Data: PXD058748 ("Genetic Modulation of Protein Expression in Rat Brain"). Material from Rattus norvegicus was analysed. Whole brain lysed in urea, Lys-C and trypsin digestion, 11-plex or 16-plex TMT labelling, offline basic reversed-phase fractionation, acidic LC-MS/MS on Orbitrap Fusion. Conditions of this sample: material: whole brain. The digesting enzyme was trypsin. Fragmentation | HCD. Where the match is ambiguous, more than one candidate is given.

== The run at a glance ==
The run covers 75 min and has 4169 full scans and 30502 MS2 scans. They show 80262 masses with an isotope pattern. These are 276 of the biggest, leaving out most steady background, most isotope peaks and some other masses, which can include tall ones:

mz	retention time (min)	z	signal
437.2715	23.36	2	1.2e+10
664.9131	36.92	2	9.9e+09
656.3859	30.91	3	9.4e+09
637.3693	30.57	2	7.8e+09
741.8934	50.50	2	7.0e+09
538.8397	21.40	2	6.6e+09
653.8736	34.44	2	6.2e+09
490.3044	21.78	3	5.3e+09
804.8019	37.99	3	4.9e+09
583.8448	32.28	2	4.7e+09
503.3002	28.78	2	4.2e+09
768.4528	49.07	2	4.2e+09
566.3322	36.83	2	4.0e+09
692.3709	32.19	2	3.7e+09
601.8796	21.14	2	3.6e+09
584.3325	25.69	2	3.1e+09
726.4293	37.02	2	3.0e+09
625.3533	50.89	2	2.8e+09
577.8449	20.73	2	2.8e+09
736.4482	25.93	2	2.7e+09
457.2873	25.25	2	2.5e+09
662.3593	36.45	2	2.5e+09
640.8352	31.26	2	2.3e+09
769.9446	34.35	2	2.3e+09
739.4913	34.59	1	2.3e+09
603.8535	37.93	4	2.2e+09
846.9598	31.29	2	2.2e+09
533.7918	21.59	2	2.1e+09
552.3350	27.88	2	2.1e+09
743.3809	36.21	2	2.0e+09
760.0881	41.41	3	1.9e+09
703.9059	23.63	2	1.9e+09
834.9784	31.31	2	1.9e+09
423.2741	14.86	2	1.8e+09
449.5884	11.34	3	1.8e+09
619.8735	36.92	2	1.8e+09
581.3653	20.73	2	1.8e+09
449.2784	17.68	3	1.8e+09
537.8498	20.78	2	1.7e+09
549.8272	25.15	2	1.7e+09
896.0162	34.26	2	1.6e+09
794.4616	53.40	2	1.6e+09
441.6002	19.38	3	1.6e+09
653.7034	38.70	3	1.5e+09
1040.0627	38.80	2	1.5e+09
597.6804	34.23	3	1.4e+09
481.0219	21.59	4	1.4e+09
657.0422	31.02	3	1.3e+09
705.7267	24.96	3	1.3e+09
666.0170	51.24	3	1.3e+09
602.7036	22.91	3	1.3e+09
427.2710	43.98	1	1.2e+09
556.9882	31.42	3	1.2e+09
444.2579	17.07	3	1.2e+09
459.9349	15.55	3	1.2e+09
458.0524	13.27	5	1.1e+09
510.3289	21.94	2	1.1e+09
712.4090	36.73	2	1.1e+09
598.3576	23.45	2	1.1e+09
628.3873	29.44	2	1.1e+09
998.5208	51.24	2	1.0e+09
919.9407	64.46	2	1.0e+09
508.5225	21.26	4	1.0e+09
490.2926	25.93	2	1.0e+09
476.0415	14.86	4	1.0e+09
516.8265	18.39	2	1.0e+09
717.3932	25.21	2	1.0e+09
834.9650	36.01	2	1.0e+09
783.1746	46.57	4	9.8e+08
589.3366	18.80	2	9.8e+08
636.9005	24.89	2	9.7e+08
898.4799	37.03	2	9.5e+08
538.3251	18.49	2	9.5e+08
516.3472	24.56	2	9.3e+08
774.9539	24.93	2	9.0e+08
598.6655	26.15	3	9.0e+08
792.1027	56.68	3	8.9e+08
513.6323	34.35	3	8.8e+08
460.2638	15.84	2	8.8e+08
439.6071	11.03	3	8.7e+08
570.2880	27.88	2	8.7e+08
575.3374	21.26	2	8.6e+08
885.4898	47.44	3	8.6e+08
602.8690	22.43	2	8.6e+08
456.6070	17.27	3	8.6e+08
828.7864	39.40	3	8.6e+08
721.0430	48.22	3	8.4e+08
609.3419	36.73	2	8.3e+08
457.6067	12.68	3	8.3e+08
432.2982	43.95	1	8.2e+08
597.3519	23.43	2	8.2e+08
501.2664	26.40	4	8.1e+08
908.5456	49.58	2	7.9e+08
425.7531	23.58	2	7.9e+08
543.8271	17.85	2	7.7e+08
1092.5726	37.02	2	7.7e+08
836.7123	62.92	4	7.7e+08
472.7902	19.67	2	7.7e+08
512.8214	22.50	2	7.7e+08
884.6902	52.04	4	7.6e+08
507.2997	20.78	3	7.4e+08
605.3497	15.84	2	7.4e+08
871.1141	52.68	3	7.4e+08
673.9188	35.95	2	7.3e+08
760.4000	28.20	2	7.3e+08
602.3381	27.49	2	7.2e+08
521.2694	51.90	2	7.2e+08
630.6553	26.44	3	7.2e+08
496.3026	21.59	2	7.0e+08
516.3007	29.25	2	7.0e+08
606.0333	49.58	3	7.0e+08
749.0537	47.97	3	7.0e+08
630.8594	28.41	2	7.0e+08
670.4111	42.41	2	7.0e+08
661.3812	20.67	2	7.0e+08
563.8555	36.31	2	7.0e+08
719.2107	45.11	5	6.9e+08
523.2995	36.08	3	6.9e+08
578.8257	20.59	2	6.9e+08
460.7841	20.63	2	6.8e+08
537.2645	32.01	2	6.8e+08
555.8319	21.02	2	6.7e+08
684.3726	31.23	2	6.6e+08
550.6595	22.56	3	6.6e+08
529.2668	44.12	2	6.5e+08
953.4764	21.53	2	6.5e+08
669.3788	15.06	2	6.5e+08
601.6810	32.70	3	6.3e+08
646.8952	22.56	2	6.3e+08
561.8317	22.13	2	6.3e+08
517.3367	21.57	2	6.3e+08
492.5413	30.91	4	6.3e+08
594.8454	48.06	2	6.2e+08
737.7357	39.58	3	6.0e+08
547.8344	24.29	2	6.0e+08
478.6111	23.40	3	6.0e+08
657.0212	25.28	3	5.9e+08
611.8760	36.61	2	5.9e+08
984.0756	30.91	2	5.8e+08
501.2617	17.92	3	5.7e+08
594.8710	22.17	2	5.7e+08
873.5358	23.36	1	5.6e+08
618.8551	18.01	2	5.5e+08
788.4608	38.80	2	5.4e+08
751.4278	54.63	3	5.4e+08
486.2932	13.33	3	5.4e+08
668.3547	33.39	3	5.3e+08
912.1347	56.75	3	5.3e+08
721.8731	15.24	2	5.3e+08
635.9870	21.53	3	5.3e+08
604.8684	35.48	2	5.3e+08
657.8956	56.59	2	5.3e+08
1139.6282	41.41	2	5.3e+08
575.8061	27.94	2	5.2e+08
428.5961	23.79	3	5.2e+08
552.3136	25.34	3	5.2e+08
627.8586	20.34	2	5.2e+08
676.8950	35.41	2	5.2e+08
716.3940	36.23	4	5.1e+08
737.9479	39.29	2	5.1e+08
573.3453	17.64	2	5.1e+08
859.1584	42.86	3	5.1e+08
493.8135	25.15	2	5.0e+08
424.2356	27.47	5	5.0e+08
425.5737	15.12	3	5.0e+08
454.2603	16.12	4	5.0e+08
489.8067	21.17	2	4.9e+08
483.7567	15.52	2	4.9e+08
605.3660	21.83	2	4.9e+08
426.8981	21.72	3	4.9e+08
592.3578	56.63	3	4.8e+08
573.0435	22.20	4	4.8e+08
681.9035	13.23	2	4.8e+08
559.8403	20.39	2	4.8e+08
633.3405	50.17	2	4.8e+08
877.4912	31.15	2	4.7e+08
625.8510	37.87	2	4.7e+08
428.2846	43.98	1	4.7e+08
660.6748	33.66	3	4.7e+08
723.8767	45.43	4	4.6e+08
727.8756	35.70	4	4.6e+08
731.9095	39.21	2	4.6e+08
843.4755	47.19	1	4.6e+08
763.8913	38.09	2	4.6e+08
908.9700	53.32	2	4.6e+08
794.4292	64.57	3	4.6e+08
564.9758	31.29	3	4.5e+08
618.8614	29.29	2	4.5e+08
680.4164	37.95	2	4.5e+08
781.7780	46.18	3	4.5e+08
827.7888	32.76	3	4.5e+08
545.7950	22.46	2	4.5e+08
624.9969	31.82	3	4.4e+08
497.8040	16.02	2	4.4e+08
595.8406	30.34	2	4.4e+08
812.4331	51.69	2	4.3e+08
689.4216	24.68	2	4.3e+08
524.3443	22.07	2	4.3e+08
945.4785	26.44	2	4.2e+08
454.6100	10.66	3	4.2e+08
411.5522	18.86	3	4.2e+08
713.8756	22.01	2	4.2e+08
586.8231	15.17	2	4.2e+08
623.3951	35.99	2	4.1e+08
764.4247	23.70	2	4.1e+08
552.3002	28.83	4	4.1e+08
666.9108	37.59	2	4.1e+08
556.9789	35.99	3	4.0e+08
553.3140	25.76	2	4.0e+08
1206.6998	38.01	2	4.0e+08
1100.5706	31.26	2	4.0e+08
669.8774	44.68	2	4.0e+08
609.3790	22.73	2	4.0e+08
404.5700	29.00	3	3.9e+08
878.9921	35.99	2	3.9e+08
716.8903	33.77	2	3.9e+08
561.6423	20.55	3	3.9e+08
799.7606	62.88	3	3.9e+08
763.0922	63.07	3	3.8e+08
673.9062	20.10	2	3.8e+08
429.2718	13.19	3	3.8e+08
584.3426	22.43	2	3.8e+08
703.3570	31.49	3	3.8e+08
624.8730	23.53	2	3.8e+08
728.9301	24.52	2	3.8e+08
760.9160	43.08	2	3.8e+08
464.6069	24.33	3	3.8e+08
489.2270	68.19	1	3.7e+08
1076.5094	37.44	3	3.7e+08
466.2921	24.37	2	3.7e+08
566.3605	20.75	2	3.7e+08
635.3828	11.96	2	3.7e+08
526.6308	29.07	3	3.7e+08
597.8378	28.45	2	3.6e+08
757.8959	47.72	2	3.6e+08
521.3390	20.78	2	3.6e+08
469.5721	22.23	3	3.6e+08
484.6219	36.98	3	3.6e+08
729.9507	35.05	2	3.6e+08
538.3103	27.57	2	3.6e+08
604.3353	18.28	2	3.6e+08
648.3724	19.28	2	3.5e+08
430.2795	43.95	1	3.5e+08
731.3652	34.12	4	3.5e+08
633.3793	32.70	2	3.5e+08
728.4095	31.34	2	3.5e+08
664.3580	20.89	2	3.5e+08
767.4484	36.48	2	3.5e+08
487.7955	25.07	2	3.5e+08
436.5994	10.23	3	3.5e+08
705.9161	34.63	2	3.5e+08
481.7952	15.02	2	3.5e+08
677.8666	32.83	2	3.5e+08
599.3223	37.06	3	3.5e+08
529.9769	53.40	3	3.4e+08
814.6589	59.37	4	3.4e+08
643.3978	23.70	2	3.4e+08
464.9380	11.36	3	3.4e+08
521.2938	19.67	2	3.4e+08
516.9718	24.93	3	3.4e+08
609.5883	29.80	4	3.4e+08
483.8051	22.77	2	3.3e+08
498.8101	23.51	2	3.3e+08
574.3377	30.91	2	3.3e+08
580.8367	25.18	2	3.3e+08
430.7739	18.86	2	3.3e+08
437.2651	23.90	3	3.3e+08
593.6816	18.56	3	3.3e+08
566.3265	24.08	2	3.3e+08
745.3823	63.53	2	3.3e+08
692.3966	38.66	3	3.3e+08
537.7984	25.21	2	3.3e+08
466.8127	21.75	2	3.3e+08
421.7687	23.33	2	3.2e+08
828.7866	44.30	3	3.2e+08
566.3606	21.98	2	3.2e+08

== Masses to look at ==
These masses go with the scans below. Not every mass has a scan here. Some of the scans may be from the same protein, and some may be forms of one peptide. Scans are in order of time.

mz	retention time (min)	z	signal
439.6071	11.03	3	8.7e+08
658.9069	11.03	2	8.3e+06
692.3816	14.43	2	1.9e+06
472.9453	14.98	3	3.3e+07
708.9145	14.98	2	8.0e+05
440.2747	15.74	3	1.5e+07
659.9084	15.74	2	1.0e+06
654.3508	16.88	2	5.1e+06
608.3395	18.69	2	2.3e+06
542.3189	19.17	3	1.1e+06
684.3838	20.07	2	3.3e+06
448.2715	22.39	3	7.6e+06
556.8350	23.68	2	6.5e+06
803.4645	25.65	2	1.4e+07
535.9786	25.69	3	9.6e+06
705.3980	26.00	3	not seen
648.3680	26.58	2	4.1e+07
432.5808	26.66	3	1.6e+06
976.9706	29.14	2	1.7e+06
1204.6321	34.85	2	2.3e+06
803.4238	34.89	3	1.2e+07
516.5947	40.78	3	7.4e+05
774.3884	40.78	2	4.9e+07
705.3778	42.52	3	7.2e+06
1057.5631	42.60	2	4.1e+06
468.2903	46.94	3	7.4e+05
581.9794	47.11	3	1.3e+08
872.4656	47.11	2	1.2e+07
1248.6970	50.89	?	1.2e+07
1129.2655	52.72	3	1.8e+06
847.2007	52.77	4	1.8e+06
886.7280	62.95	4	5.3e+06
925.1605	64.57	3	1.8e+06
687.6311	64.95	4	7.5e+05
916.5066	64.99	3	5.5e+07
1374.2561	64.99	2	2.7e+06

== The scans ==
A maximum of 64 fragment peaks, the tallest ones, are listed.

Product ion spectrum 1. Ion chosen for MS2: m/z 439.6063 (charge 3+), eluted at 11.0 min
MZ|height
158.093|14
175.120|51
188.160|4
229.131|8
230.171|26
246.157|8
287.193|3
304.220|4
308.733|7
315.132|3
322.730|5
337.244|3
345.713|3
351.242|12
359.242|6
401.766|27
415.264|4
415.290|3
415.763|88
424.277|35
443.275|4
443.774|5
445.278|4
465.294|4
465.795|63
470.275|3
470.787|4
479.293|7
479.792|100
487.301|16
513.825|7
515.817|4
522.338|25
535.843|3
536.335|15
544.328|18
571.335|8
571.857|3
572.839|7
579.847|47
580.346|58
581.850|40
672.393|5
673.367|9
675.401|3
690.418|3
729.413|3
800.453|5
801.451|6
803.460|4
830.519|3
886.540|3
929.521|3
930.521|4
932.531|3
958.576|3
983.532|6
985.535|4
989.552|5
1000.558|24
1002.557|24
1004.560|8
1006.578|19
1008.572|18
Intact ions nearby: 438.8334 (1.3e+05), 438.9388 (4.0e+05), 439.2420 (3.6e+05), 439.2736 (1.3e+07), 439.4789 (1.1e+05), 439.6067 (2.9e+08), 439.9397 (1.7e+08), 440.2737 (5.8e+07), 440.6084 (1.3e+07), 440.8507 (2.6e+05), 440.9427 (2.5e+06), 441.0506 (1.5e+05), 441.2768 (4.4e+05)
Peptide: (tmt)-GK(tmt)GEQIAR
Probability: 99%
Assigned peaks: 175.120: y1+, 246.157: y2+, 359.242: y3+, 487.301: y4+, 673.367: y6+, 515.817: y7++, 287.193: b1+, 322.730: b2++, 351.242: b3++, 830.519: b4+, 415.763: b4++, 958.576: b5+, 479.792: b5++, 536.335: b6++, 571.857: b7++, 158.093: y1-NH3+, 229.131: y2-NH3+, 470.275: y4-NH3+, 470.787: b5-H2O++, 315.132: internal-GEQ, 544.328: internal-K(tmt)GE, 672.393: internal-K(tmt)GEQ, 230.171: cleaved tag

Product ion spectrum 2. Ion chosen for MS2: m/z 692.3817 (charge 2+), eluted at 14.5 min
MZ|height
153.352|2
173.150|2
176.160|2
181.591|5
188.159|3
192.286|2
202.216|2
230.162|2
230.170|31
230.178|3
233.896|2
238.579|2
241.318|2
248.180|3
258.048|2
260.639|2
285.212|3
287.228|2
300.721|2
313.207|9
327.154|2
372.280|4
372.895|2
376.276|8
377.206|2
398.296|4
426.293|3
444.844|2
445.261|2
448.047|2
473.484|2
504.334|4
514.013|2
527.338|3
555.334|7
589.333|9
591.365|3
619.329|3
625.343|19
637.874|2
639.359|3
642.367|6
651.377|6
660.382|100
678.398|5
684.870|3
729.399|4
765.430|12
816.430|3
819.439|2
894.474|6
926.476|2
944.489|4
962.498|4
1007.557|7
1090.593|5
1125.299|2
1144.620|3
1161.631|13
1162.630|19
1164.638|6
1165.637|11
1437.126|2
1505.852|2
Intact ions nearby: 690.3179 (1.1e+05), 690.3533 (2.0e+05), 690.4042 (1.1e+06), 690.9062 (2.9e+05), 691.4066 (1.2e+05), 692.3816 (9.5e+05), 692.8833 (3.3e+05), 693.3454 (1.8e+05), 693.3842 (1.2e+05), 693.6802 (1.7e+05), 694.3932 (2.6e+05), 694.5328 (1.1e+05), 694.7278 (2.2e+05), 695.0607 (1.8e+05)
Peptide: (tmt)-M(ox)LESSSQK(tmt)
Probability: 99%
Assigned peaks: 376.276: y1+, 504.334: y2+, 591.365: y3+, 678.398: y4+, 765.430: y5+, 894.474: y6+, 1007.557: y7+, 377.206: b1+, 619.329: b3+, 660.382: y4-H2O+, 426.293: b2-CH4SO+, 555.334: b3-CH4SO+, 642.367: b4-CH4SO+, 729.399: b5-CH4SO+, 816.430: b6-CH4SO+, 944.489: b7-CH4SO+, 230.170: cleaved tag

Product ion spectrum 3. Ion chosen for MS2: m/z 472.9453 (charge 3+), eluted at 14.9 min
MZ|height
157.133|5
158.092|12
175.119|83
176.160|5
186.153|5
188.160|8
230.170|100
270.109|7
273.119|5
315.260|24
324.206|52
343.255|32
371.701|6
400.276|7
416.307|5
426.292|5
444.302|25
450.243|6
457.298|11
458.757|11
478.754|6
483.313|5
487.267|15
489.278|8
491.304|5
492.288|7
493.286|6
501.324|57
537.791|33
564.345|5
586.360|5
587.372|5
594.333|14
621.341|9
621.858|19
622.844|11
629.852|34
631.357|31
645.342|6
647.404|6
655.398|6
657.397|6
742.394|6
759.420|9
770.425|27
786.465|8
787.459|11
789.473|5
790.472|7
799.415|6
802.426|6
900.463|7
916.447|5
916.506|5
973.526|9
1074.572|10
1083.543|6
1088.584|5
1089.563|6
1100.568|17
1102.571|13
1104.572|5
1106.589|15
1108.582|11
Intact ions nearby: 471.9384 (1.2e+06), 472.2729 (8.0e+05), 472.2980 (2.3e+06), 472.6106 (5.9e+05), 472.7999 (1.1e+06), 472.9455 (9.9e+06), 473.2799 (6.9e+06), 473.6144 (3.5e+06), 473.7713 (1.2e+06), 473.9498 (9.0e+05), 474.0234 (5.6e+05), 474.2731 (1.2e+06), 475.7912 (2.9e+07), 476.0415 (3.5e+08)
Peptide: (tmt)-LTGPGDK(tmt)DR
Probability: 99%
Assigned peaks: 175.119: y1+, 647.404: y3+, 324.206: y3++, 916.506: y6+, 458.757: y6++, 973.526: y7+, 487.267: y7++, 1074.572: y8+, 537.791: y8++, 343.255: b1+, 444.302: b2+, 501.324: b3+, 655.398: b5+, 770.425: b6+, 564.345: b7++, 621.858: b8++, 158.092: y1-NH3+, 273.119: y2-NH3+, 802.426: y5-NH3+, 450.243: y6-NH3++, 478.754: y7-NH3++, 426.292: b2-H2O+, 483.313: b3-H2O+, 315.260: a1+, 416.307: a2+, 270.109: internal-PGD, 645.342: internal-GDK(tmt)D, 742.394: internal-PGDK(tmt)D, 230.170: cleaved tag

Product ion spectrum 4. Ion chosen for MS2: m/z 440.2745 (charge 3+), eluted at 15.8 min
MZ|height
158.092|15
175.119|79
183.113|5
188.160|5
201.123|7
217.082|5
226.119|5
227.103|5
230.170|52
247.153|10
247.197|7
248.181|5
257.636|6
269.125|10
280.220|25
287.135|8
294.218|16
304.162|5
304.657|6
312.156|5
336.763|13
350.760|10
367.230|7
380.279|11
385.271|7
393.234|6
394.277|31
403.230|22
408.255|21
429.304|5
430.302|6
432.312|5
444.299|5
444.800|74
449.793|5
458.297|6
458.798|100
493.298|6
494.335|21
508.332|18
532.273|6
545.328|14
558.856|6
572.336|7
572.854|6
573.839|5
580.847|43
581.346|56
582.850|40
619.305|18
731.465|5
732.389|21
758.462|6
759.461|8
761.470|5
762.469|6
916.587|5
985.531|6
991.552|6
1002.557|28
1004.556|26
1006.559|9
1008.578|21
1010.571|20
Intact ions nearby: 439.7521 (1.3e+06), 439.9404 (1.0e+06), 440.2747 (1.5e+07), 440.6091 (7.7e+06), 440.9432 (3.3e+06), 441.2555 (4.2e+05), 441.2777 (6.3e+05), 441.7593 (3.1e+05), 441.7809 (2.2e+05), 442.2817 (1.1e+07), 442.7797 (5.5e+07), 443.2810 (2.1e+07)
Peptide: (tmt)-K(tmt)LSEVER
Probability: 99%
Assigned peaks: 175.119: y1+, 304.162: y2+, 403.230: y3+, 532.273: y4+, 619.305: y5+, 732.389: y6+, 294.218: b1++, 350.760: b2++, 394.277: b3++, 916.587: b4+, 458.798: b4++, 508.332: b5++, 572.854: b6++, 158.092: y1-NH3+, 287.135: y2-NH3+, 257.636: y4-H2O++, 385.271: b3-H2O++, 449.793: b4-H2O++, 230.170: cleaved tag

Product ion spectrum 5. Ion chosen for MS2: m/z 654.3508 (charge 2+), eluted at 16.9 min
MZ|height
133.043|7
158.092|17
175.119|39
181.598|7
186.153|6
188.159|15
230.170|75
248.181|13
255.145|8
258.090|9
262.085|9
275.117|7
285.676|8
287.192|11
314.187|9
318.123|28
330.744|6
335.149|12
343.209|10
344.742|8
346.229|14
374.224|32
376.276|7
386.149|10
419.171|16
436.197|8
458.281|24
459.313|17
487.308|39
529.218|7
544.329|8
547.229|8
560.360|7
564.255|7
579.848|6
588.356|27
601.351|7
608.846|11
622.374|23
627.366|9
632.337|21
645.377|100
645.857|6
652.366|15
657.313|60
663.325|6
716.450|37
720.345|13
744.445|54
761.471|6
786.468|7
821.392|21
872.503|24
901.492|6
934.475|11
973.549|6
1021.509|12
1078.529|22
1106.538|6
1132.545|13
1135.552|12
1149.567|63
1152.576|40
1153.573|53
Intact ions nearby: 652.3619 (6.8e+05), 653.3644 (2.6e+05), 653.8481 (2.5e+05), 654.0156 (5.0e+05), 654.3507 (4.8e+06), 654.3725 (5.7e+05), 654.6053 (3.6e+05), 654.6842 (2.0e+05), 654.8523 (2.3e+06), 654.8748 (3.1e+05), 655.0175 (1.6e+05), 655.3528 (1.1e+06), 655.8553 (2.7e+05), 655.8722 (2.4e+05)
Peptide: (tmt)-GSLTGVQTC(cam)R
Probability: 99%
Assigned peaks: 175.119: y1+, 335.149: y2+, 436.197: y3+, 564.255: y4+, 663.325: y5+, 720.345: y6+, 821.392: y7+, 934.475: y8+, 1021.509: y9+, 287.192: b1+, 374.224: b2+, 487.308: b3+, 588.356: b4+, 645.377: b5+, 744.445: b6+, 872.503: b7+, 973.549: b8+, 158.092: y1-NH3+, 318.123: y2-NH3+, 419.171: y3-NH3+, 547.229: y4-NH3+, 627.366: b5-H2O+, 346.229: a2+, 459.313: a3+, 560.360: a4+, 716.450: a6+, 262.085: internal-TC(cam), 133.043: C(cam) immonium, 230.170: cleaved tag

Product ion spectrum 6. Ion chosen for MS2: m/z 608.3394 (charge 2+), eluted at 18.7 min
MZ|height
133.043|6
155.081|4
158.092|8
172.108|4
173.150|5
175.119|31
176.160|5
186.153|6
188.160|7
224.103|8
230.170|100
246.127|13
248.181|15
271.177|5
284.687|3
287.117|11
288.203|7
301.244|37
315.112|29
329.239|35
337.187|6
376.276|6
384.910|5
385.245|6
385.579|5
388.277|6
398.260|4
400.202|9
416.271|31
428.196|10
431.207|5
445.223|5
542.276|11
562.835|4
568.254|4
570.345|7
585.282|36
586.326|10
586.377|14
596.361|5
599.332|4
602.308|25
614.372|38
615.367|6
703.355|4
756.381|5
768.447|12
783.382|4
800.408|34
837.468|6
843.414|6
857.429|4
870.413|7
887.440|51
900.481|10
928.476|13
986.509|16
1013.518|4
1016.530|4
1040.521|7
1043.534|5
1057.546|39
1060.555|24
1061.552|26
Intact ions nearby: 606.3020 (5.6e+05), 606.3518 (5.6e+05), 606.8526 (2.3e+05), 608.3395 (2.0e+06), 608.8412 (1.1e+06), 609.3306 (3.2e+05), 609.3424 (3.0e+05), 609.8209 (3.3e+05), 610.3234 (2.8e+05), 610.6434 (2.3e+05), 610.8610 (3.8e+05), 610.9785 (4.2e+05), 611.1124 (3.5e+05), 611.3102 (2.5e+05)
Peptide: (tmt)-VSPTPGC(cam)IR
Probability: 99%
Assigned peaks: 175.119: y1+, 288.203: y2+, 602.308: y5+, 703.355: y6+, 800.408: y7+, 887.440: y8+, 329.239: b1+, 416.271: b2+, 614.372: b4+, 768.447: b6+, 928.476: b7+, 158.092: y1-NH3+, 271.177: y2-NH3+, 431.207: y3-NH3+, 585.282: y5-NH3+, 783.382: y7-NH3+, 870.413: y8-NH3+, 398.260: b2-H2O+, 596.361: b4-H2O+, 301.244: a1+, 388.277: a2+, 586.377: a4+, 900.481: a7+, 599.332: parent-H2O++, 155.081: internal-PG, 315.112: internal-PGC(cam), 428.196: internal-PGC(cam)I, 133.043: C(cam) immonium, 230.170: cleaved tag

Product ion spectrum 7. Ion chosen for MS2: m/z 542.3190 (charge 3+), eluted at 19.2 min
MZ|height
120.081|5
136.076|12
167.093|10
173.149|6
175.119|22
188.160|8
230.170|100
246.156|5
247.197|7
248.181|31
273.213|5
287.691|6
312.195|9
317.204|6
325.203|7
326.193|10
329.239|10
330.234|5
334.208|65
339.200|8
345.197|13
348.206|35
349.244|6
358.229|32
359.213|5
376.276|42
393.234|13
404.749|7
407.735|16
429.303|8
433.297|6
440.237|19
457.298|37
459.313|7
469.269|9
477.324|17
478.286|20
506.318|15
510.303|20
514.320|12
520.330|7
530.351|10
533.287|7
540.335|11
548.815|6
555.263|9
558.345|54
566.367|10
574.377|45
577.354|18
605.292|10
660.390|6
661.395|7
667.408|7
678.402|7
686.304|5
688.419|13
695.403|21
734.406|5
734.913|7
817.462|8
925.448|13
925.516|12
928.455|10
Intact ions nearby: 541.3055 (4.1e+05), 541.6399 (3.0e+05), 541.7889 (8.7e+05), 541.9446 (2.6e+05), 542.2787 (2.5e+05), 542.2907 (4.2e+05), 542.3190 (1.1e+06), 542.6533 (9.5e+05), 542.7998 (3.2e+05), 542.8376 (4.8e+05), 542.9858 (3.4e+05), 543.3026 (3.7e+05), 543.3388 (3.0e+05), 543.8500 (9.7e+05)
Peptide: (tmt)-VQTHLENPTK(tmt)
Probability: 99%
Assigned peaks: 376.276: y1+, 477.324: y2+, 574.377: y3+, 287.691: y3++, 688.419: y4+, 817.462: y5+, 329.239: b1+, 457.298: b2+, 558.345: b3+, 695.403: b4+, 348.206: b4++, 404.749: b5++, 469.269: b6++, 459.313: y2-H2O+, 540.335: b3-H2O+, 339.200: b4-H2O++, 429.303: a2+, 530.351: a3+, 667.408: a4+, 230.170: cleaved tag

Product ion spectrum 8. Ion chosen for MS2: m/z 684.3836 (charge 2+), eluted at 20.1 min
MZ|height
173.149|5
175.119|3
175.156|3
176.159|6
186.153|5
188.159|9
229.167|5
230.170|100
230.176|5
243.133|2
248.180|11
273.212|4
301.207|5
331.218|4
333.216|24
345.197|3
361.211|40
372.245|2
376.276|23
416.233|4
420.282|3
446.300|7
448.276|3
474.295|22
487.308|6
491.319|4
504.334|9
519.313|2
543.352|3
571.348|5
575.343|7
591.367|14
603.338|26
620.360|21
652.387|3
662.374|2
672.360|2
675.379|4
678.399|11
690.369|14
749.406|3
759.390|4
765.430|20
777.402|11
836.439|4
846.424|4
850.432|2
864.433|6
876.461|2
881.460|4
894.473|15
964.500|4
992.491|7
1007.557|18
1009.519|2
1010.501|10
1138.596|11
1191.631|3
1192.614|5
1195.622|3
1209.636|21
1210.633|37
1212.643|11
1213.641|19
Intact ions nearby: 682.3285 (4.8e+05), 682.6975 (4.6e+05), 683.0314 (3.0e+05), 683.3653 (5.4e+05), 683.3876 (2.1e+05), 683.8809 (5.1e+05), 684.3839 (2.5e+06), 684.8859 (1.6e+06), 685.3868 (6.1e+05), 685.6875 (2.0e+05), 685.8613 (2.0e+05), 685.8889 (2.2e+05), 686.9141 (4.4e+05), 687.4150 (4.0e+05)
Relative to scan 2, this peptide measures about 16.00 Da lighter. Shared peaks include scan 2's y1+, y2+, y3+, y4+, y5+, y6+ and y7+. Moved by the same mass: scan 2's b1+ to 361.211, b3+ to 603.338.
Peptide: (tmt)-MLESSSQK(tmt)
Probability: 99%
Assigned peaks: 376.276: y1+, 504.334: y2+, 591.367: y3+, 678.399: y4+, 765.430: y5+, 894.473: y6+, 1007.557: y7+, 361.211: b1+, 474.295: b2+, 603.338: b3+, 690.369: b4+, 777.402: b5+, 864.433: b6+, 992.491: b7+, 487.308: y2-NH3+, 876.461: y6-H2O+, 672.360: b4-H2O+, 759.390: b5-H2O+, 846.424: b6-H2O+, 333.216: a1+, 446.300: a2+, 575.343: a3+, 662.374: a4+, 749.406: a5+, 836.439: a6+, 964.500: a7+, 675.379: parent-H2O++, 243.133: internal-LE, 230.170: cleaved tag

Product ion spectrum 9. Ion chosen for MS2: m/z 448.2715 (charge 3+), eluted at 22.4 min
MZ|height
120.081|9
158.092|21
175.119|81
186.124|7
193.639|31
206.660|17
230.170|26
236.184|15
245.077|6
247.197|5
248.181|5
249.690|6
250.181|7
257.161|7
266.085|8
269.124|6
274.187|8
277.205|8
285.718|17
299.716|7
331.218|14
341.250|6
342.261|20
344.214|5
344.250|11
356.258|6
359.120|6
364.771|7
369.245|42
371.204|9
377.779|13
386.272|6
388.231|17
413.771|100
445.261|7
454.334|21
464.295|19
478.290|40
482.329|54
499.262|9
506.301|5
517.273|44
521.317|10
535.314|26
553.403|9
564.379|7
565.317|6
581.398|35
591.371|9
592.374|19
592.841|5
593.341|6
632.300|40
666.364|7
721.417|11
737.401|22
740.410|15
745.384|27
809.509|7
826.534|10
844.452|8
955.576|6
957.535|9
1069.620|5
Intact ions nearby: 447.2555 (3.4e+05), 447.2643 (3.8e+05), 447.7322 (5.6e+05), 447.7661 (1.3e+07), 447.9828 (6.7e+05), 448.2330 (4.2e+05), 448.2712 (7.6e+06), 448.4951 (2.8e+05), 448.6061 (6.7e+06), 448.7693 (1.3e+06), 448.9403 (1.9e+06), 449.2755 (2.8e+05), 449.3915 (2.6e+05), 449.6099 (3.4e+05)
Peptide: (tmt)-RLVLDENVR
Probability: 99%
Assigned peaks: 175.119: y1+, 274.187: y2+, 388.231: y3+, 517.273: y4+, 632.300: y5+, 745.384: y6+, 844.452: y7+, 957.535: y8+, 386.272: b1+, 193.639: b1++, 250.181: b2++, 299.716: b3++, 356.258: b4++, 826.534: b5+, 413.771: b5++, 955.576: b6+, 478.290: b6++, 1069.620: b7+, 535.314: b7++, 158.092: y1-NH3+, 257.161: y2-NH3+, 371.204: y3-NH3+, 499.262: y4-H2O+, 482.329: b2-NH3+, 581.398: b3-NH3+, 809.509: b5-NH3+, 245.077: internal-DE, 359.120: internal-DEN, 230.170: cleaved tag

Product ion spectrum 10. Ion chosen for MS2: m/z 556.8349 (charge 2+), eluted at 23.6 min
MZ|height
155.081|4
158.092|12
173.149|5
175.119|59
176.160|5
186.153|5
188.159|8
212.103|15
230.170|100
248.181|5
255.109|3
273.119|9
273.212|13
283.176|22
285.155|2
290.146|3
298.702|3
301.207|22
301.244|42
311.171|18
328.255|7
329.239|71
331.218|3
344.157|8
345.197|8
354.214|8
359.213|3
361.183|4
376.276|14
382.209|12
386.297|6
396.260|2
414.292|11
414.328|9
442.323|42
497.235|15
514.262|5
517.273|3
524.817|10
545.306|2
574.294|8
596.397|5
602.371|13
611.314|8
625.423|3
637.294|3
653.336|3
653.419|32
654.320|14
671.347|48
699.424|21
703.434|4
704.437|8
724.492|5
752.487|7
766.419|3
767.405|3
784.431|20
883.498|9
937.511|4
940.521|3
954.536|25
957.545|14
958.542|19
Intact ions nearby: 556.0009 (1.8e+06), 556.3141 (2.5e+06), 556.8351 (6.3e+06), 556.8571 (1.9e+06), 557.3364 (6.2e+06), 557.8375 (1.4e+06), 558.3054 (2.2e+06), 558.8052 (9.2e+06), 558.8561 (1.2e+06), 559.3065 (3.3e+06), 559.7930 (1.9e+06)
Peptide: (tmt)-VIPGGVADR
Probability: 99%
Assigned peaks: 175.119: y1+, 290.146: y2+, 361.183: y3+, 517.273: y5+, 574.294: y6+, 671.347: y7+, 784.431: y8+, 329.239: b1+, 442.323: b2+, 596.397: b4+, 653.419: b5+, 752.487: b6+, 158.092: y1-NH3+, 273.119: y2-NH3+, 344.157: y3-NH3+, 653.336: y7-H2O+, 654.320: y7-NH3+, 766.419: y8-H2O+, 767.405: y8-NH3+, 301.244: a1+, 414.328: a2+, 625.423: a5+, 724.492: a6+, 155.081: internal-PG, 212.103: internal-PGG, 285.155: internal-GGVA, 311.171: internal-PGGV, 382.209: internal-PGGVA, 497.235: internal-PGGVAD, 230.170: cleaved tag

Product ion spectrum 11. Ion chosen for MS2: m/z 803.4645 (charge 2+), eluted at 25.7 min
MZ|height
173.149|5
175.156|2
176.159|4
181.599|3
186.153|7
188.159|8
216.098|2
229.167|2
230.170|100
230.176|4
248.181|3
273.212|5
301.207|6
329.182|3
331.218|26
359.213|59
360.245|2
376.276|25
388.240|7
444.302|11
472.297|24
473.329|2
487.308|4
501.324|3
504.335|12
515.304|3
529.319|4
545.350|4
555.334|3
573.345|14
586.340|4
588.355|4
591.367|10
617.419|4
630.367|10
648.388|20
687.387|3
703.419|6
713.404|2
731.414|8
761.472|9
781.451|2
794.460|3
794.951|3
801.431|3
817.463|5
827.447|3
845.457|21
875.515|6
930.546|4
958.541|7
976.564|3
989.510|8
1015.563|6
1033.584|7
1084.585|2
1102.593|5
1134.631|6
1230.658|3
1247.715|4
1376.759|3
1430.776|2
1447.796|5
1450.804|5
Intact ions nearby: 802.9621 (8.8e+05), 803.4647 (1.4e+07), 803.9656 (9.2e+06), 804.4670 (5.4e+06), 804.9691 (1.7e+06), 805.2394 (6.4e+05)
Peptide: (tmt)-ELTGTNLGSQK(tmt)
Probability: 99%
Assigned peaks: 376.276: y1+, 504.335: y2+, 591.367: y3+, 648.388: y4+, 761.472: y5+, 875.515: y6+, 976.564: y7+, 1033.584: y8+, 1134.631: y9+, 1247.715: y10+, 359.213: b1+, 472.297: b2+, 573.345: b3+, 630.367: b4+, 731.414: b5+, 845.457: b6+, 958.541: b7+, 1015.563: b8+, 1102.593: b9+, 1230.658: b10+, 487.308: y2-NH3+, 555.334: b3-H2O+, 713.404: b5-H2O+, 827.447: b6-H2O+, 1084.585: b9-H2O+, 331.218: a1+, 444.302: a2+, 545.350: a3+, 703.419: a5+, 817.463: a6+, 930.546: a7+, 794.460: parent-H2O++, 794.951: parent-NH3++, 216.098: internal-TN, 329.182: internal-TNL, 230.170: cleaved tag

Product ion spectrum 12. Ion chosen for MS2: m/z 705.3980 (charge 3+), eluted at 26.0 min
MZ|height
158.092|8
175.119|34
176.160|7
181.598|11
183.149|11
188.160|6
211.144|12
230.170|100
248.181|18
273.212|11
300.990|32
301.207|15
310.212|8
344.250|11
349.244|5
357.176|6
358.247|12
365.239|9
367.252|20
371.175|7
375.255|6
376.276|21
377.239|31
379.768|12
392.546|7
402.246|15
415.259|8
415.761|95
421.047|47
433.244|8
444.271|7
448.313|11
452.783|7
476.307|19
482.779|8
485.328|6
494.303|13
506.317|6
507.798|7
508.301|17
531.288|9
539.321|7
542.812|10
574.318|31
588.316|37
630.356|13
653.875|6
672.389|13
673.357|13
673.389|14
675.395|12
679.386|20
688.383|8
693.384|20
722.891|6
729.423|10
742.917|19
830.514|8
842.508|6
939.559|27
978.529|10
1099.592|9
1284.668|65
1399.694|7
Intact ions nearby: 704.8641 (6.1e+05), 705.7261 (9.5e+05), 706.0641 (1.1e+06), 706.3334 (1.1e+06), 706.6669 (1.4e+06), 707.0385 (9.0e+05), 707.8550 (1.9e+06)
Peptide: (tmt)-AGK(tmt)DGQC(cam)PLVVEQVR
Probability: 99%
Assigned peaks: 175.119: y1+, 402.246: y3+, 531.288: y4+, 630.356: y5+, 729.423: y6+, 842.508: y7+, 939.559: y8+, 1099.592: y9+, 1284.668: y11+, 1399.694: y12+, 301.207: b1+, 358.247: b3++, 830.514: b4+, 415.761: b4++, 444.271: b5++, 508.301: b6++, 588.316: b7++, 693.384: b9++, 742.917: b10++, 158.092: y1-NH3+, 349.244: b3-H2O++, 273.212: a1+, 183.149: internal-PL-CO, 211.144: internal-PL, 310.212: internal-PLV, 357.176: internal-VEQ, 371.175: internal-C(cam)PL, 230.170: cleaved tag

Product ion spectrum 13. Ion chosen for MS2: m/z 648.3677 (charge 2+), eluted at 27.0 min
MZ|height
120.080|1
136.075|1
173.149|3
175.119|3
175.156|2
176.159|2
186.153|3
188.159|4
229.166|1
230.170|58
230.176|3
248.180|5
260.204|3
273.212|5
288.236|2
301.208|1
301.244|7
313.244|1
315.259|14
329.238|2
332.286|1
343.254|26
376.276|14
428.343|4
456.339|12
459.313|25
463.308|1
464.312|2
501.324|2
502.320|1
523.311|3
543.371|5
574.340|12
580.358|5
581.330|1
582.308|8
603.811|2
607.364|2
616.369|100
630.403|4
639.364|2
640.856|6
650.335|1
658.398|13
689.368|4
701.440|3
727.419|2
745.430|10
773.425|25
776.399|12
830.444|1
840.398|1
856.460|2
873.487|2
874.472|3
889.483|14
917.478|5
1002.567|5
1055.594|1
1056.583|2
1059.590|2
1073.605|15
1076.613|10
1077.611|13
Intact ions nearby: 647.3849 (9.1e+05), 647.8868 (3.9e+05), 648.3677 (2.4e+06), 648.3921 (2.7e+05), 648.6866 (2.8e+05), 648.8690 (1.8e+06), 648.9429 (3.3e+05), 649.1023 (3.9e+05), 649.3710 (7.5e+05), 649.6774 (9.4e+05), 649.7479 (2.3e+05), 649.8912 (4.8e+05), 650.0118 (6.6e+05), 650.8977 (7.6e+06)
Peptide: (tmt)-LLSDDM(ox)K(tmt)
Probability: 99%
Assigned peaks: 376.276: y1+, 523.311: y2+, 840.398: y5+, 343.254: b1+, 456.339: b2+, 543.371: b3+, 658.398: b4+, 773.425: b5+, 459.313: y2-CH4SO+, 574.340: y3-CH4SO+, 689.368: y4-CH4SO+, 776.399: y5-CH4SO+, 889.483: y6-CH4SO+, 856.460: b6-CH4SO+, 315.259: a1+, 428.343: a2+, 630.403: a4+, 745.430: a5+, 616.369: parent-CH4SO++, 639.364: parent-H2O++, 230.170: cleaved tag

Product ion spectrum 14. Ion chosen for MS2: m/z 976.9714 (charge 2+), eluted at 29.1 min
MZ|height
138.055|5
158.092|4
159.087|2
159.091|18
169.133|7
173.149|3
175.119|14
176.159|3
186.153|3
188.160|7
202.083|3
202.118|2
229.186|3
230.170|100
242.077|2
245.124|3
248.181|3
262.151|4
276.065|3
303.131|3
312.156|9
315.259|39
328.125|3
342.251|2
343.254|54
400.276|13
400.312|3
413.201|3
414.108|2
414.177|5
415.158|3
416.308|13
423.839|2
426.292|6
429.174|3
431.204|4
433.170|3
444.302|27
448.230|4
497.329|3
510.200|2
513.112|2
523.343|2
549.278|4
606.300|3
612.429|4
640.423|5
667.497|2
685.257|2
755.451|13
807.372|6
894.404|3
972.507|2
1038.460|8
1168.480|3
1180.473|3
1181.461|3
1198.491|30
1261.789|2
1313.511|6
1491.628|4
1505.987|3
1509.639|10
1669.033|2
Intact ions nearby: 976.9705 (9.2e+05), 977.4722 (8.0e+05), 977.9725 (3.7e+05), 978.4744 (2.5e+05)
Peptide: (tmt)-LTPVDC(cam)GSSGGSGTWSR
Probability: 99%
Assigned peaks: 175.119: y1+, 262.151: y2+, 448.230: y3+, 549.278: y4+, 606.300: y5+, 807.372: y8+, 894.404: y9+, 1038.460: y11+, 1198.491: y12+, 1313.511: y13+, 1509.639: y15+, 343.254: b1+, 444.302: b2+, 640.423: b4+, 755.451: b5+, 972.507: b7+, 158.092: y1-NH3+, 245.124: y2-NH3+, 431.204: y3-NH3+, 1180.473: y12-H2O+, 1181.461: y12-NH3+, 1491.628: y15-H2O+, 426.292: b2-H2O+, 523.343: b3-H2O+, 315.259: a1+, 416.308: a2+, 612.429: a4+, 202.083: internal-SGG, 276.065: internal-DC(cam), 303.131: internal-GSGT, 312.156: internal-PVD, 413.201: internal-TPVD, 159.091: W immonium, 230.170: cleaved tag

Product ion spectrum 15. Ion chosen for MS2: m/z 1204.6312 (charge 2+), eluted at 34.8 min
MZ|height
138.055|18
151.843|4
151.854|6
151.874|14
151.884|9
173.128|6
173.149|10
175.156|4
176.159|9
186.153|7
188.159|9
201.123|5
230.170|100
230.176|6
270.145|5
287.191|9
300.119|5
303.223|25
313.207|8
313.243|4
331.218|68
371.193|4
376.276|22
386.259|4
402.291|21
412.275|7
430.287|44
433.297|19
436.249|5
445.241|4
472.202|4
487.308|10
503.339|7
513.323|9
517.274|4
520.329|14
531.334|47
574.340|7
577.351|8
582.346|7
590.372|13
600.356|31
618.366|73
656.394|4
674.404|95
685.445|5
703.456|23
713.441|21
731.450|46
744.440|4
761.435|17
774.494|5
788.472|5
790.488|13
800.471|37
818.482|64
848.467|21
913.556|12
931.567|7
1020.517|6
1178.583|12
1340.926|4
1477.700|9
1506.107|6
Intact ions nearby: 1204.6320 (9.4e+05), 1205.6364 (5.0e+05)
Peptide: (tmt)-TVTSLSLPSDGTGDSSPGSGK(tmt)
Probability: 99%
Assigned peaks: 376.276: y1+, 433.297: y2+, 520.329: y3+, 577.351: y4+, 674.404: y5+, 761.435: y6+, 848.467: y7+, 1020.517: y9+, 1178.583: y11+, 1477.700: y14+, 331.218: b1+, 430.287: b2+, 531.334: b3+, 618.366: b4+, 731.450: b5+, 818.482: b6+, 931.567: b7+, 656.394: y5-H2O+, 412.275: b2-H2O+, 513.323: b3-H2O+, 600.356: b4-H2O+, 713.441: b5-H2O+, 800.471: b6-H2O+, 913.556: b7-H2O+, 303.223: a1+, 402.291: a2+, 503.339: a3+, 590.372: a4+, 703.456: a5+, 790.488: a6+, 173.128: internal-VT-CO, 201.123: internal-VT, 300.119: internal-PSD, 230.170: cleaved tag

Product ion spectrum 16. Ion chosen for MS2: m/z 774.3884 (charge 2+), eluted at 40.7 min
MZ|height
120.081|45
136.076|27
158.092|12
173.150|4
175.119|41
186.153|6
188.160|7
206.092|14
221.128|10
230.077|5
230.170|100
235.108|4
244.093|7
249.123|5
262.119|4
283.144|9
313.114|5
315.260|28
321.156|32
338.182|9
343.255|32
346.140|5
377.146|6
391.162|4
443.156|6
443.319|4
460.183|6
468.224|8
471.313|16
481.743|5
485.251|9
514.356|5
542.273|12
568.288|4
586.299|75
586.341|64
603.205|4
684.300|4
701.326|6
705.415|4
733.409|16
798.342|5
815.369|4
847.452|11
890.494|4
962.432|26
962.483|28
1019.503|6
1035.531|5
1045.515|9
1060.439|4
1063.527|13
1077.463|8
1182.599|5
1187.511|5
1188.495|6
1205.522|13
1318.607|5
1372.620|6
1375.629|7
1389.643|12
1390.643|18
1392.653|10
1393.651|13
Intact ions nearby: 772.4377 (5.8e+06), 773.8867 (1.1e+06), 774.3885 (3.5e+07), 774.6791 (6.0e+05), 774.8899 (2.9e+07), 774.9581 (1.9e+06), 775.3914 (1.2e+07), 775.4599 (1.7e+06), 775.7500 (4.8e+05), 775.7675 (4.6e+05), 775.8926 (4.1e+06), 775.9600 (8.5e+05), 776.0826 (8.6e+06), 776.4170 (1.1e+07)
Peptide: (tmt)-IQDFNDTFYR
Probability: 99%
Assigned peaks: 175.119: y1+, 338.182: y2+, 485.251: y3+, 586.299: y4+, 701.326: y5+, 815.369: y6+, 962.432: y7+, 1077.463: y8+, 1205.522: y9+, 343.255: b1+, 471.313: b2+, 586.341: b3+, 733.409: b4+, 847.452: b5+, 962.483: b6+, 1063.527: b7+, 158.092: y1-NH3+, 321.156: y2-NH3+, 468.224: y3-NH3+, 568.288: y4-H2O+, 684.300: y5-NH3+, 798.342: y6-NH3+, 1060.439: y8-NH3+, 1187.511: y9-H2O+, 1188.495: y9-NH3+, 1045.515: b7-H2O+, 315.260: a1+, 443.319: a2+, 705.415: a4+, 1035.531: a7+, 221.128: internal-TF-CO, 230.077: internal-ND, 244.093: internal-QD, 249.123: internal-TF, 262.119: internal-FN, 377.146: internal-DFN, 391.162: internal-QDF, 120.081: F immonium, 136.076: Y immonium, 230.170: cleaved tag

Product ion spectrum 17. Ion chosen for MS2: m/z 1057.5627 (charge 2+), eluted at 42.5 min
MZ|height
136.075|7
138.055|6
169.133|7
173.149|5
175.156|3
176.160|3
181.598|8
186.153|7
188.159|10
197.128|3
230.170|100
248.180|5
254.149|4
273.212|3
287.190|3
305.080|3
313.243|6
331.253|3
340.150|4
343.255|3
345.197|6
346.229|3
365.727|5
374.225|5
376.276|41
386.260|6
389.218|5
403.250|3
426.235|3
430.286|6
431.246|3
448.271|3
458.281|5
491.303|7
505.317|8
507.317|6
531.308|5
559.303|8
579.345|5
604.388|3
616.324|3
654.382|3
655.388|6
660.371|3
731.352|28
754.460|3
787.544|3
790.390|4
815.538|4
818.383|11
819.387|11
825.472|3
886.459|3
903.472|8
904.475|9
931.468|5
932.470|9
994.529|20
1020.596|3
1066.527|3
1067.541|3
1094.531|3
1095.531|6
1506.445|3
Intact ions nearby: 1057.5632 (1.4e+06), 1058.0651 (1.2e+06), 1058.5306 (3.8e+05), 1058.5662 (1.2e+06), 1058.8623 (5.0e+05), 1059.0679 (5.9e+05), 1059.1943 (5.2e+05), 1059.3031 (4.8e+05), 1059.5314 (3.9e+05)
Peptide: (tmt)-GSGQGDSLYPVGYLDK(tmt)
Probability: 99%
Assigned peaks: 376.276: y1+, 491.303: y2+, 604.388: y3+, 1020.596: y7+, 287.190: b1+, 374.225: b2+, 431.246: b3+, 559.303: b4+, 616.324: b5+, 731.352: b6+, 818.383: b7+, 931.468: b8+, 1094.531: b9+, 346.229: a2+, 403.250: a3+, 531.308: a4+, 790.390: a7+, 903.472: a8+, 254.149: internal-PVG, 136.075: Y immonium, 230.170: cleaved tag, 819.387: b7+ iso1, 904.475: a8+ iso1

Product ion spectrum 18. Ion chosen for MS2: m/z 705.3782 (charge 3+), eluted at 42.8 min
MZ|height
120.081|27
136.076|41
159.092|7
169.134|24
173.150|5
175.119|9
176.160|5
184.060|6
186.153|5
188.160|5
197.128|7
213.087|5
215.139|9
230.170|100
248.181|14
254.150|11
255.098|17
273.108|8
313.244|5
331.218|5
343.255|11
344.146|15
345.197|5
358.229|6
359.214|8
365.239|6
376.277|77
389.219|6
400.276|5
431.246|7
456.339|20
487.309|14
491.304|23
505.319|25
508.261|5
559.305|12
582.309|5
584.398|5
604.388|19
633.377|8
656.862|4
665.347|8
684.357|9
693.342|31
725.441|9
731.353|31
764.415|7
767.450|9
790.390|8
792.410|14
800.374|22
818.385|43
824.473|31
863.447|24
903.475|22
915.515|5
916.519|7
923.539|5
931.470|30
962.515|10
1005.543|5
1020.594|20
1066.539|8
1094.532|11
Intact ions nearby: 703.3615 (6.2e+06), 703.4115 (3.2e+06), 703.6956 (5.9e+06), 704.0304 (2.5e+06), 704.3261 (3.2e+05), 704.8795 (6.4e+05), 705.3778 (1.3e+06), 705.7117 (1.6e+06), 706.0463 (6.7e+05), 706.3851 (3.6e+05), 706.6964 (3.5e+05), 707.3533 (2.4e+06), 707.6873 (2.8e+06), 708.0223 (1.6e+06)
Same neutral mass as scan 17, in a different charge state and at about the same time. The peaks in common include that scan's b6+, b7+, b8+, b9+, y1+, y2+, y3+ and y7+.
Peptide: (tmt)-GSGQGDSLYPVGYLDK(tmt)
Probability: 99%
Assigned peaks: 376.277: y1+, 491.304: y2+, 604.388: y3+, 767.450: y4+, 824.473: y5+, 923.539: y6+, 1020.594: y7+, 431.246: b3+, 559.305: b4+, 731.353: b6+, 818.385: b7+, 931.470: b8+, 1094.532: b9+, 800.374: b7-H2O+, 790.390: a7+, 903.475: a8+, 1066.539: a9+, 254.150: internal-PVG, 136.076: Y immonium, 230.170: cleaved tag

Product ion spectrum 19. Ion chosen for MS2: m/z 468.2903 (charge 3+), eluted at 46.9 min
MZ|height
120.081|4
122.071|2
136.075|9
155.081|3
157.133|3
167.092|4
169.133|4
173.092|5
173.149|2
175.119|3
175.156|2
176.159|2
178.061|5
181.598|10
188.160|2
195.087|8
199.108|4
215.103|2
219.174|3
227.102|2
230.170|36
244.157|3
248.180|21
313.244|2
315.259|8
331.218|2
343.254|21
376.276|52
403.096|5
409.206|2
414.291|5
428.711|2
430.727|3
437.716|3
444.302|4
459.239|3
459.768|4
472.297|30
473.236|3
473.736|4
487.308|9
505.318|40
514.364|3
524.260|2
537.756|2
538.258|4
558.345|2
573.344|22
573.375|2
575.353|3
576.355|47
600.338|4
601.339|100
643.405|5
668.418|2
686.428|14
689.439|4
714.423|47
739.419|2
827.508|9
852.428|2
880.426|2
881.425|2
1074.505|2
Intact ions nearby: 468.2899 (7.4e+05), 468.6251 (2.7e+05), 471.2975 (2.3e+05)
Peptide: (tmt)-IEELLAEK(tmt)
Probability: 99%
Assigned peaks: 376.276: y1+, 505.318: y2+, 576.355: y3+, 689.439: y4+, 343.254: b1+, 472.297: b2+, 601.339: b3+, 714.423: b4+, 827.508: b5+, 487.308: y2-H2O+, 244.157: y2-H2O++, 558.345: y3-H2O+, 315.259: a1+, 444.302: a2+, 573.344: a3+, 686.428: a4+, 230.170: cleaved tag

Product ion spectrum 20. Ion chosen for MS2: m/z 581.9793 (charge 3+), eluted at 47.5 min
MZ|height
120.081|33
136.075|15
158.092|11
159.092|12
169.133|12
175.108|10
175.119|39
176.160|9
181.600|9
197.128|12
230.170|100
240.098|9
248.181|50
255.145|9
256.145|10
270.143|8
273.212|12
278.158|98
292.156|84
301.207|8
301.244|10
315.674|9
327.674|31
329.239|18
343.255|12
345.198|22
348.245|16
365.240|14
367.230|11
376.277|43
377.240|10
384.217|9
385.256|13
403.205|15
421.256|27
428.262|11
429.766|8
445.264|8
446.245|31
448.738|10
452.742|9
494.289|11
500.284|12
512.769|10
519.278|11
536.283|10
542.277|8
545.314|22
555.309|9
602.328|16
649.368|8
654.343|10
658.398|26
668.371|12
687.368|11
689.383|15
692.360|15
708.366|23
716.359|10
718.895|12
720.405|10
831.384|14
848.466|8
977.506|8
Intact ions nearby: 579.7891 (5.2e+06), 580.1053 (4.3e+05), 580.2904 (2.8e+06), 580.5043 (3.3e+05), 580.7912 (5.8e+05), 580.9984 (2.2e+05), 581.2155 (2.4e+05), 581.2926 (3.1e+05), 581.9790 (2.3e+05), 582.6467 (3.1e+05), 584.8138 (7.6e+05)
Peptide: (tmt)-DTHALEQALDFVR
Probability: 99%
Assigned peaks: 175.119: y1+, 421.256: y3+, 536.283: y4+, 649.368: y5+, 720.405: y6+, 848.466: y7+, 977.506: y8+, 345.198: b1+, 446.245: b2+, 292.156: b3++, 654.343: b4+, 327.674: b4++, 384.217: b5++, 448.738: b6++, 512.769: b7++, 158.092: y1-NH3+, 555.309: a3+, 120.081: F immonium, 230.170: cleaved tag

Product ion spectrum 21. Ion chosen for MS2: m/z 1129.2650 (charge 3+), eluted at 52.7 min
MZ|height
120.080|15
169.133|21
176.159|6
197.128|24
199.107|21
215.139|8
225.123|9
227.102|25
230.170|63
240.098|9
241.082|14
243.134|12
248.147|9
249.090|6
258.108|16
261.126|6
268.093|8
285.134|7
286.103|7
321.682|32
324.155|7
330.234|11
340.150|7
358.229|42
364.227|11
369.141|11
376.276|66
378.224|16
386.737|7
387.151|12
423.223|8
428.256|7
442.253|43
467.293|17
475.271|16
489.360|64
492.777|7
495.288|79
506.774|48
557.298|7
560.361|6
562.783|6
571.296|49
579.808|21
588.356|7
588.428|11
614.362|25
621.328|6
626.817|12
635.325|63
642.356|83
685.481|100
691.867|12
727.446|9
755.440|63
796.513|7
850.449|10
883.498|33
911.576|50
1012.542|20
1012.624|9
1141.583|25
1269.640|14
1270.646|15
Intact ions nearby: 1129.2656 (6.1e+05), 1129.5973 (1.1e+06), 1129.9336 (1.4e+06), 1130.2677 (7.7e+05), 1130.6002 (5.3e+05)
Peptide: (tmt)-QHFIQEEQILEIDC(cam)TM(ox)LTPEPVLK(tmt)
Probability: 99%
Assigned peaks: 376.276: y1+, 489.360: y2+, 588.428: y3+, 685.481: y4+, 911.576: y6+, 1012.624: y7+, 358.229: b1+, 495.288: b2+, 248.147: b2++, 642.356: b3+, 321.682: b3++, 755.440: b4+, 378.224: b4++, 883.498: b5+, 442.253: b5++, 1012.542: b6+, 506.774: b6++, 1141.583: b7+, 571.296: b7++, 1269.640: b8+, 635.325: b8++, 691.867: b9++, 796.513: y5-H2O+, 562.783: b7-NH3++, 626.817: b8-NH3++, 330.234: a1+, 467.293: a2+, 614.362: a3+, 727.446: a4+, 169.133: internal-PV-CO, 197.128: internal-PV, 199.107: internal-TP, 215.139: internal-LT, 225.123: internal-LE-H2O, 227.102: internal-PE, 240.098: internal-QE-H2O, 243.134: internal-LE, 249.090: internal-TM(ox), 258.108: internal-QE, 261.126: internal-M(ox)L, 285.134: internal-HF, 324.155: internal-PEP, 369.141: internal-QEE-H2O, 387.151: internal-QEE, 423.223: internal-PEPV, 120.080: F immonium, 230.170: cleaved tag, 1270.646: b8+ iso1

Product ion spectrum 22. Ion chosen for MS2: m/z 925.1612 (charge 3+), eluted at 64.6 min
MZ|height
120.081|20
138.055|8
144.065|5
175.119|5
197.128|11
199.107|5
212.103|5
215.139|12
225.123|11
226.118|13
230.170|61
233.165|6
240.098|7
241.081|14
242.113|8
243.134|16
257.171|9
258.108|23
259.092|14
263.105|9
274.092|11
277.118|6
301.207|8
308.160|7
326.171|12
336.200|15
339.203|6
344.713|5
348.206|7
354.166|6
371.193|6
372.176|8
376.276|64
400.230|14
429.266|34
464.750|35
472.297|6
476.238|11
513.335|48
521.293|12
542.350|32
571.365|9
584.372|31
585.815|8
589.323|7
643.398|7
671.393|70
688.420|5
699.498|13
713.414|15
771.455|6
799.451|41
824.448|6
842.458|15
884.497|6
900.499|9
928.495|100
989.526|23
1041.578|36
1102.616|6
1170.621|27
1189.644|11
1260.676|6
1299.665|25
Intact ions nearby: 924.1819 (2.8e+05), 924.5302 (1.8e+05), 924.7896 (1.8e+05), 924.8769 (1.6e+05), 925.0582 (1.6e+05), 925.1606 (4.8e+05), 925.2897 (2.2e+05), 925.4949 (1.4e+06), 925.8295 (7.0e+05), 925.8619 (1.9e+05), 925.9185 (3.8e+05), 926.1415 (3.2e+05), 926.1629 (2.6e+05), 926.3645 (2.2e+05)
Peptide: (tmt)-AQLEQELEELTASLFEEAHK(tmt)
Probability: 99%
Assigned peaks: 376.276: y1+, 513.335: y2+, 257.171: y2++, 584.372: y3+, 713.414: y4+, 842.458: y5+, 989.526: y6+, 1102.616: y7+, 1189.644: y8+, 1260.676: y9+, 301.207: b1+, 429.266: b2+, 542.350: b3+, 671.393: b4+, 799.451: b5+, 928.495: b6+, 1041.578: b7+, 1170.621: b8+, 1299.665: b9+, 348.206: y4-H2O++, 824.448: y5-H2O+, 643.398: a4+, 771.455: a5+, 900.499: a6+, 197.128: internal-LT-H2O, 215.139: internal-LT, 225.123: internal-LE-H2O, 240.098: internal-EQ-H2O, 241.081: internal-EE-H2O, 243.134: internal-LE, 258.108: internal-EQ, 259.092: internal-EE, 277.118: internal-FE, 354.166: internal-ELE-H2O, 371.193: internal-QLE, 372.176: internal-ELE, 120.081: F immonium, 230.170: cleaved tag

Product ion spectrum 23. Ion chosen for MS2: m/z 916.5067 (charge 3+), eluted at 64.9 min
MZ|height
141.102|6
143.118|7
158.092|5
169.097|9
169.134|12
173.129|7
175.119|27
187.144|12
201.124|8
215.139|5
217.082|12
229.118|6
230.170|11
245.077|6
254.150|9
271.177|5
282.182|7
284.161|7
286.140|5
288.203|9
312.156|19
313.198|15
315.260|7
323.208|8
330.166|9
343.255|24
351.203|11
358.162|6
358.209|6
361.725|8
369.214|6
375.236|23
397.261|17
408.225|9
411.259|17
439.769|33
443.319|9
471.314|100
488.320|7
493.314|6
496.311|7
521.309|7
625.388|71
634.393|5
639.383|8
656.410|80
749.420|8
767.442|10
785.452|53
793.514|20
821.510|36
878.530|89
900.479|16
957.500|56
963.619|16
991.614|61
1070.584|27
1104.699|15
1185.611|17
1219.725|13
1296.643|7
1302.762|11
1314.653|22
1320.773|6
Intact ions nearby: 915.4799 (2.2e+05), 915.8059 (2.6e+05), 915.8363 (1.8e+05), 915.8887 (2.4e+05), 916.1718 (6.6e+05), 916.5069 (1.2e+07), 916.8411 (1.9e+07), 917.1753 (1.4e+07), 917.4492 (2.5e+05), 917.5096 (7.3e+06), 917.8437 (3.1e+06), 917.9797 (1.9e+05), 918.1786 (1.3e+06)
Peptide: (tmt)-LQPGPVGLLDTIEDLGDEPALSLR
Probability: 99%
Assigned peaks: 175.119: y1+, 288.203: y2+, 375.236: y3+, 488.320: y4+, 656.410: y6+, 785.452: y7+, 900.479: y8+, 957.500: y9+, 1070.584: y10+, 1185.611: y11+, 1314.653: y12+, 343.255: b1+, 471.314: b2+, 625.388: b4+, 821.510: b6+, 878.530: b7+, 991.614: b8+, 1104.699: b9+, 1219.725: b10+, 1320.773: b11+, 158.092: y1-NH3+, 271.177: y2-NH3+, 358.209: y3-NH3+, 639.383: y6-NH3+, 767.442: y7-H2O+, 1296.643: y12-H2O+, 1302.762: b11-H2O+, 315.260: a1+, 443.319: a2+, 793.514: a6+, 963.619: a8+, 141.102: internal-PA-CO, 169.097: internal-PA, 173.129: internal-LS-CO, 187.144: internal-TI-CO, 201.124: internal-LS, 215.139: internal-TI, 217.082: internal-DT, 229.118: internal-LD, 245.077: internal-ED, 254.150: internal-GPV, 282.182: internal-PAL, 286.140: internal-DLG, 312.156: internal-LDT-H2O, 330.166: internal-LDT, 351.203: internal-PGPV, 358.162: internal-IED, 369.214: internal-PALS, 408.225: internal-PGPVG, 521.309: internal-PGPVGL, 230.170: cleaved tag

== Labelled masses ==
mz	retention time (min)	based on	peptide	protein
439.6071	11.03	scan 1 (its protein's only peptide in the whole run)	(tmt)-GK(tmt)GEQIAR	Rab10 (rests on one peptide)
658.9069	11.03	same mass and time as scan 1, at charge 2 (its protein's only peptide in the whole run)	(tmt)-GK(tmt)GEQIAR	Rab10 (rests on one peptide)
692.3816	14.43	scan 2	(tmt)-M(ox)LESSSQK(tmt)	Emc4
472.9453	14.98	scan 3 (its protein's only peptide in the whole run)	(tmt)-LTGPGDK(tmt)DR	Ppfia3 (rests on one peptide)
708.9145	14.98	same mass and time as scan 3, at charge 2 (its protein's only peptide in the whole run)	(tmt)-LTGPGDK(tmt)DR	Ppfia3 (rests on one peptide)
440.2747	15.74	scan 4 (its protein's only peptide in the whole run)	(tmt)-K(tmt)LSEVER	Slmap (rests on one peptide)
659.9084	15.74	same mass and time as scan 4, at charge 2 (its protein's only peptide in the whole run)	(tmt)-K(tmt)LSEVER	Slmap (rests on one peptide)
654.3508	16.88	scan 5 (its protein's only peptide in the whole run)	(tmt)-GSLTGVQTC(cam)R	Cd248 (rests on one peptide)
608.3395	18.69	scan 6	(tmt)-VSPTPGC(cam)IR	Gpc6
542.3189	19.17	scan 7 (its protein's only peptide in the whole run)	(tmt)-VQTHLENPTK(tmt)	Mitf (rests on one peptide)
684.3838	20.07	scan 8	(tmt)-MLESSSQK(tmt)	Emc4
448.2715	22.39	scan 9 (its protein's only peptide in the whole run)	(tmt)-RLVLDENVR	Ptpmt1 (rests on one peptide)
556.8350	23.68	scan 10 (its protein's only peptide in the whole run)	(tmt)-VIPGGVADR	Lin7b (rests on one peptide)
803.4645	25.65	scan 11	(tmt)-ELTGTNLGSQK(tmt)	Gprin3
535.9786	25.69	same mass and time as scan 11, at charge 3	(tmt)-ELTGTNLGSQK(tmt)	Gprin3
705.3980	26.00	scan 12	(tmt)-AGK(tmt)DGQC(cam)PLVVEQVR	Lrrc47
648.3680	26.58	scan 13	(tmt)-LLSDDM(ox)K(tmt)	Acsl6
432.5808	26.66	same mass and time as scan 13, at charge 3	(tmt)-LLSDDM(ox)K(tmt)	Acsl6
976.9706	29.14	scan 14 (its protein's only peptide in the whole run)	(tmt)-LTPVDC(cam)GSSGGSGTWSR	Map3k10 (rests on one peptide)
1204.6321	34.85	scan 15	(tmt)-TVTSLSLPSDGTGDSSPGSGK(tmt)	Gprin3
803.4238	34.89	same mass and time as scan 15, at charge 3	(tmt)-TVTSLSLPSDGTGDSSPGSGK(tmt)	Gprin3
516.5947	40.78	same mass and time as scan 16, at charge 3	(tmt)-IQDFNDTFYR	Uba3
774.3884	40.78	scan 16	(tmt)-IQDFNDTFYR	Uba3
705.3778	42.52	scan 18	(tmt)-GSGQGDSLYPVGYLDK(tmt)	Emc4
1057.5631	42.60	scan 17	(tmt)-GSGQGDSLYPVGYLDK(tmt)	Emc4
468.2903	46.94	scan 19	(tmt)-IEELLAEK(tmt)	Uba3
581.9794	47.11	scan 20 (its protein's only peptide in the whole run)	(tmt)-DTHALEQALDFVR	Grm2 (rests on one peptide)
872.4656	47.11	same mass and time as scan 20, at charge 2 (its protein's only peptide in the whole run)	(tmt)-DTHALEQALDFVR	Grm2 (rests on one peptide)
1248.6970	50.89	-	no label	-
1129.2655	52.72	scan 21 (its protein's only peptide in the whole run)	(tmt)-QHFIQEEQILEIDC(cam)TM(ox)LTPEPVLK(tmt)	Gars1 (rests on one peptide)
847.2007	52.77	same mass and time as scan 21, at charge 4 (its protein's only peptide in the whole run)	(tmt)-QHFIQEEQILEIDC(cam)TM(ox)LTPEPVLK(tmt)	Gars1 (rests on one peptide)
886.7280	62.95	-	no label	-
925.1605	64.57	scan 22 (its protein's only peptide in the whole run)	(tmt)-AQLEQELEELTASLFEEAHK(tmt)	Rab3il1 (rests on one peptide)
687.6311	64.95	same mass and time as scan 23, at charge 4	(tmt)-LQPGPVGLLDTIEDLGDEPALSLR	Reep2
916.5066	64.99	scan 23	(tmt)-LQPGPVGLLDTIEDLGDEPALSLR	Reep2
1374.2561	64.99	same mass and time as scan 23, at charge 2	(tmt)-LQPGPVGLLDTIEDLGDEPALSLR	Reep2

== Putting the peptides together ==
- Scans 2, 8, 17 and 18: 2 peptides of ER membrane protein complex subunit 4 (Emc4, A6HP48). These scans cover residues 35-50 and 122-129 of its 183 residues.
- Scans 11 and 15: 2 peptides of GPRIN family member 3 (Gprin3, A0ABK0LZG4). These scans cover residues 497-507 and 639-659 of its 812 residues.
- Scans 16 and 19: 2 peptides of NEDD8-activating enzyme E1 catalytic subunit (Uba3, Q99MI7). These scans cover residues 14-21 and 148-157 of its 462 residues.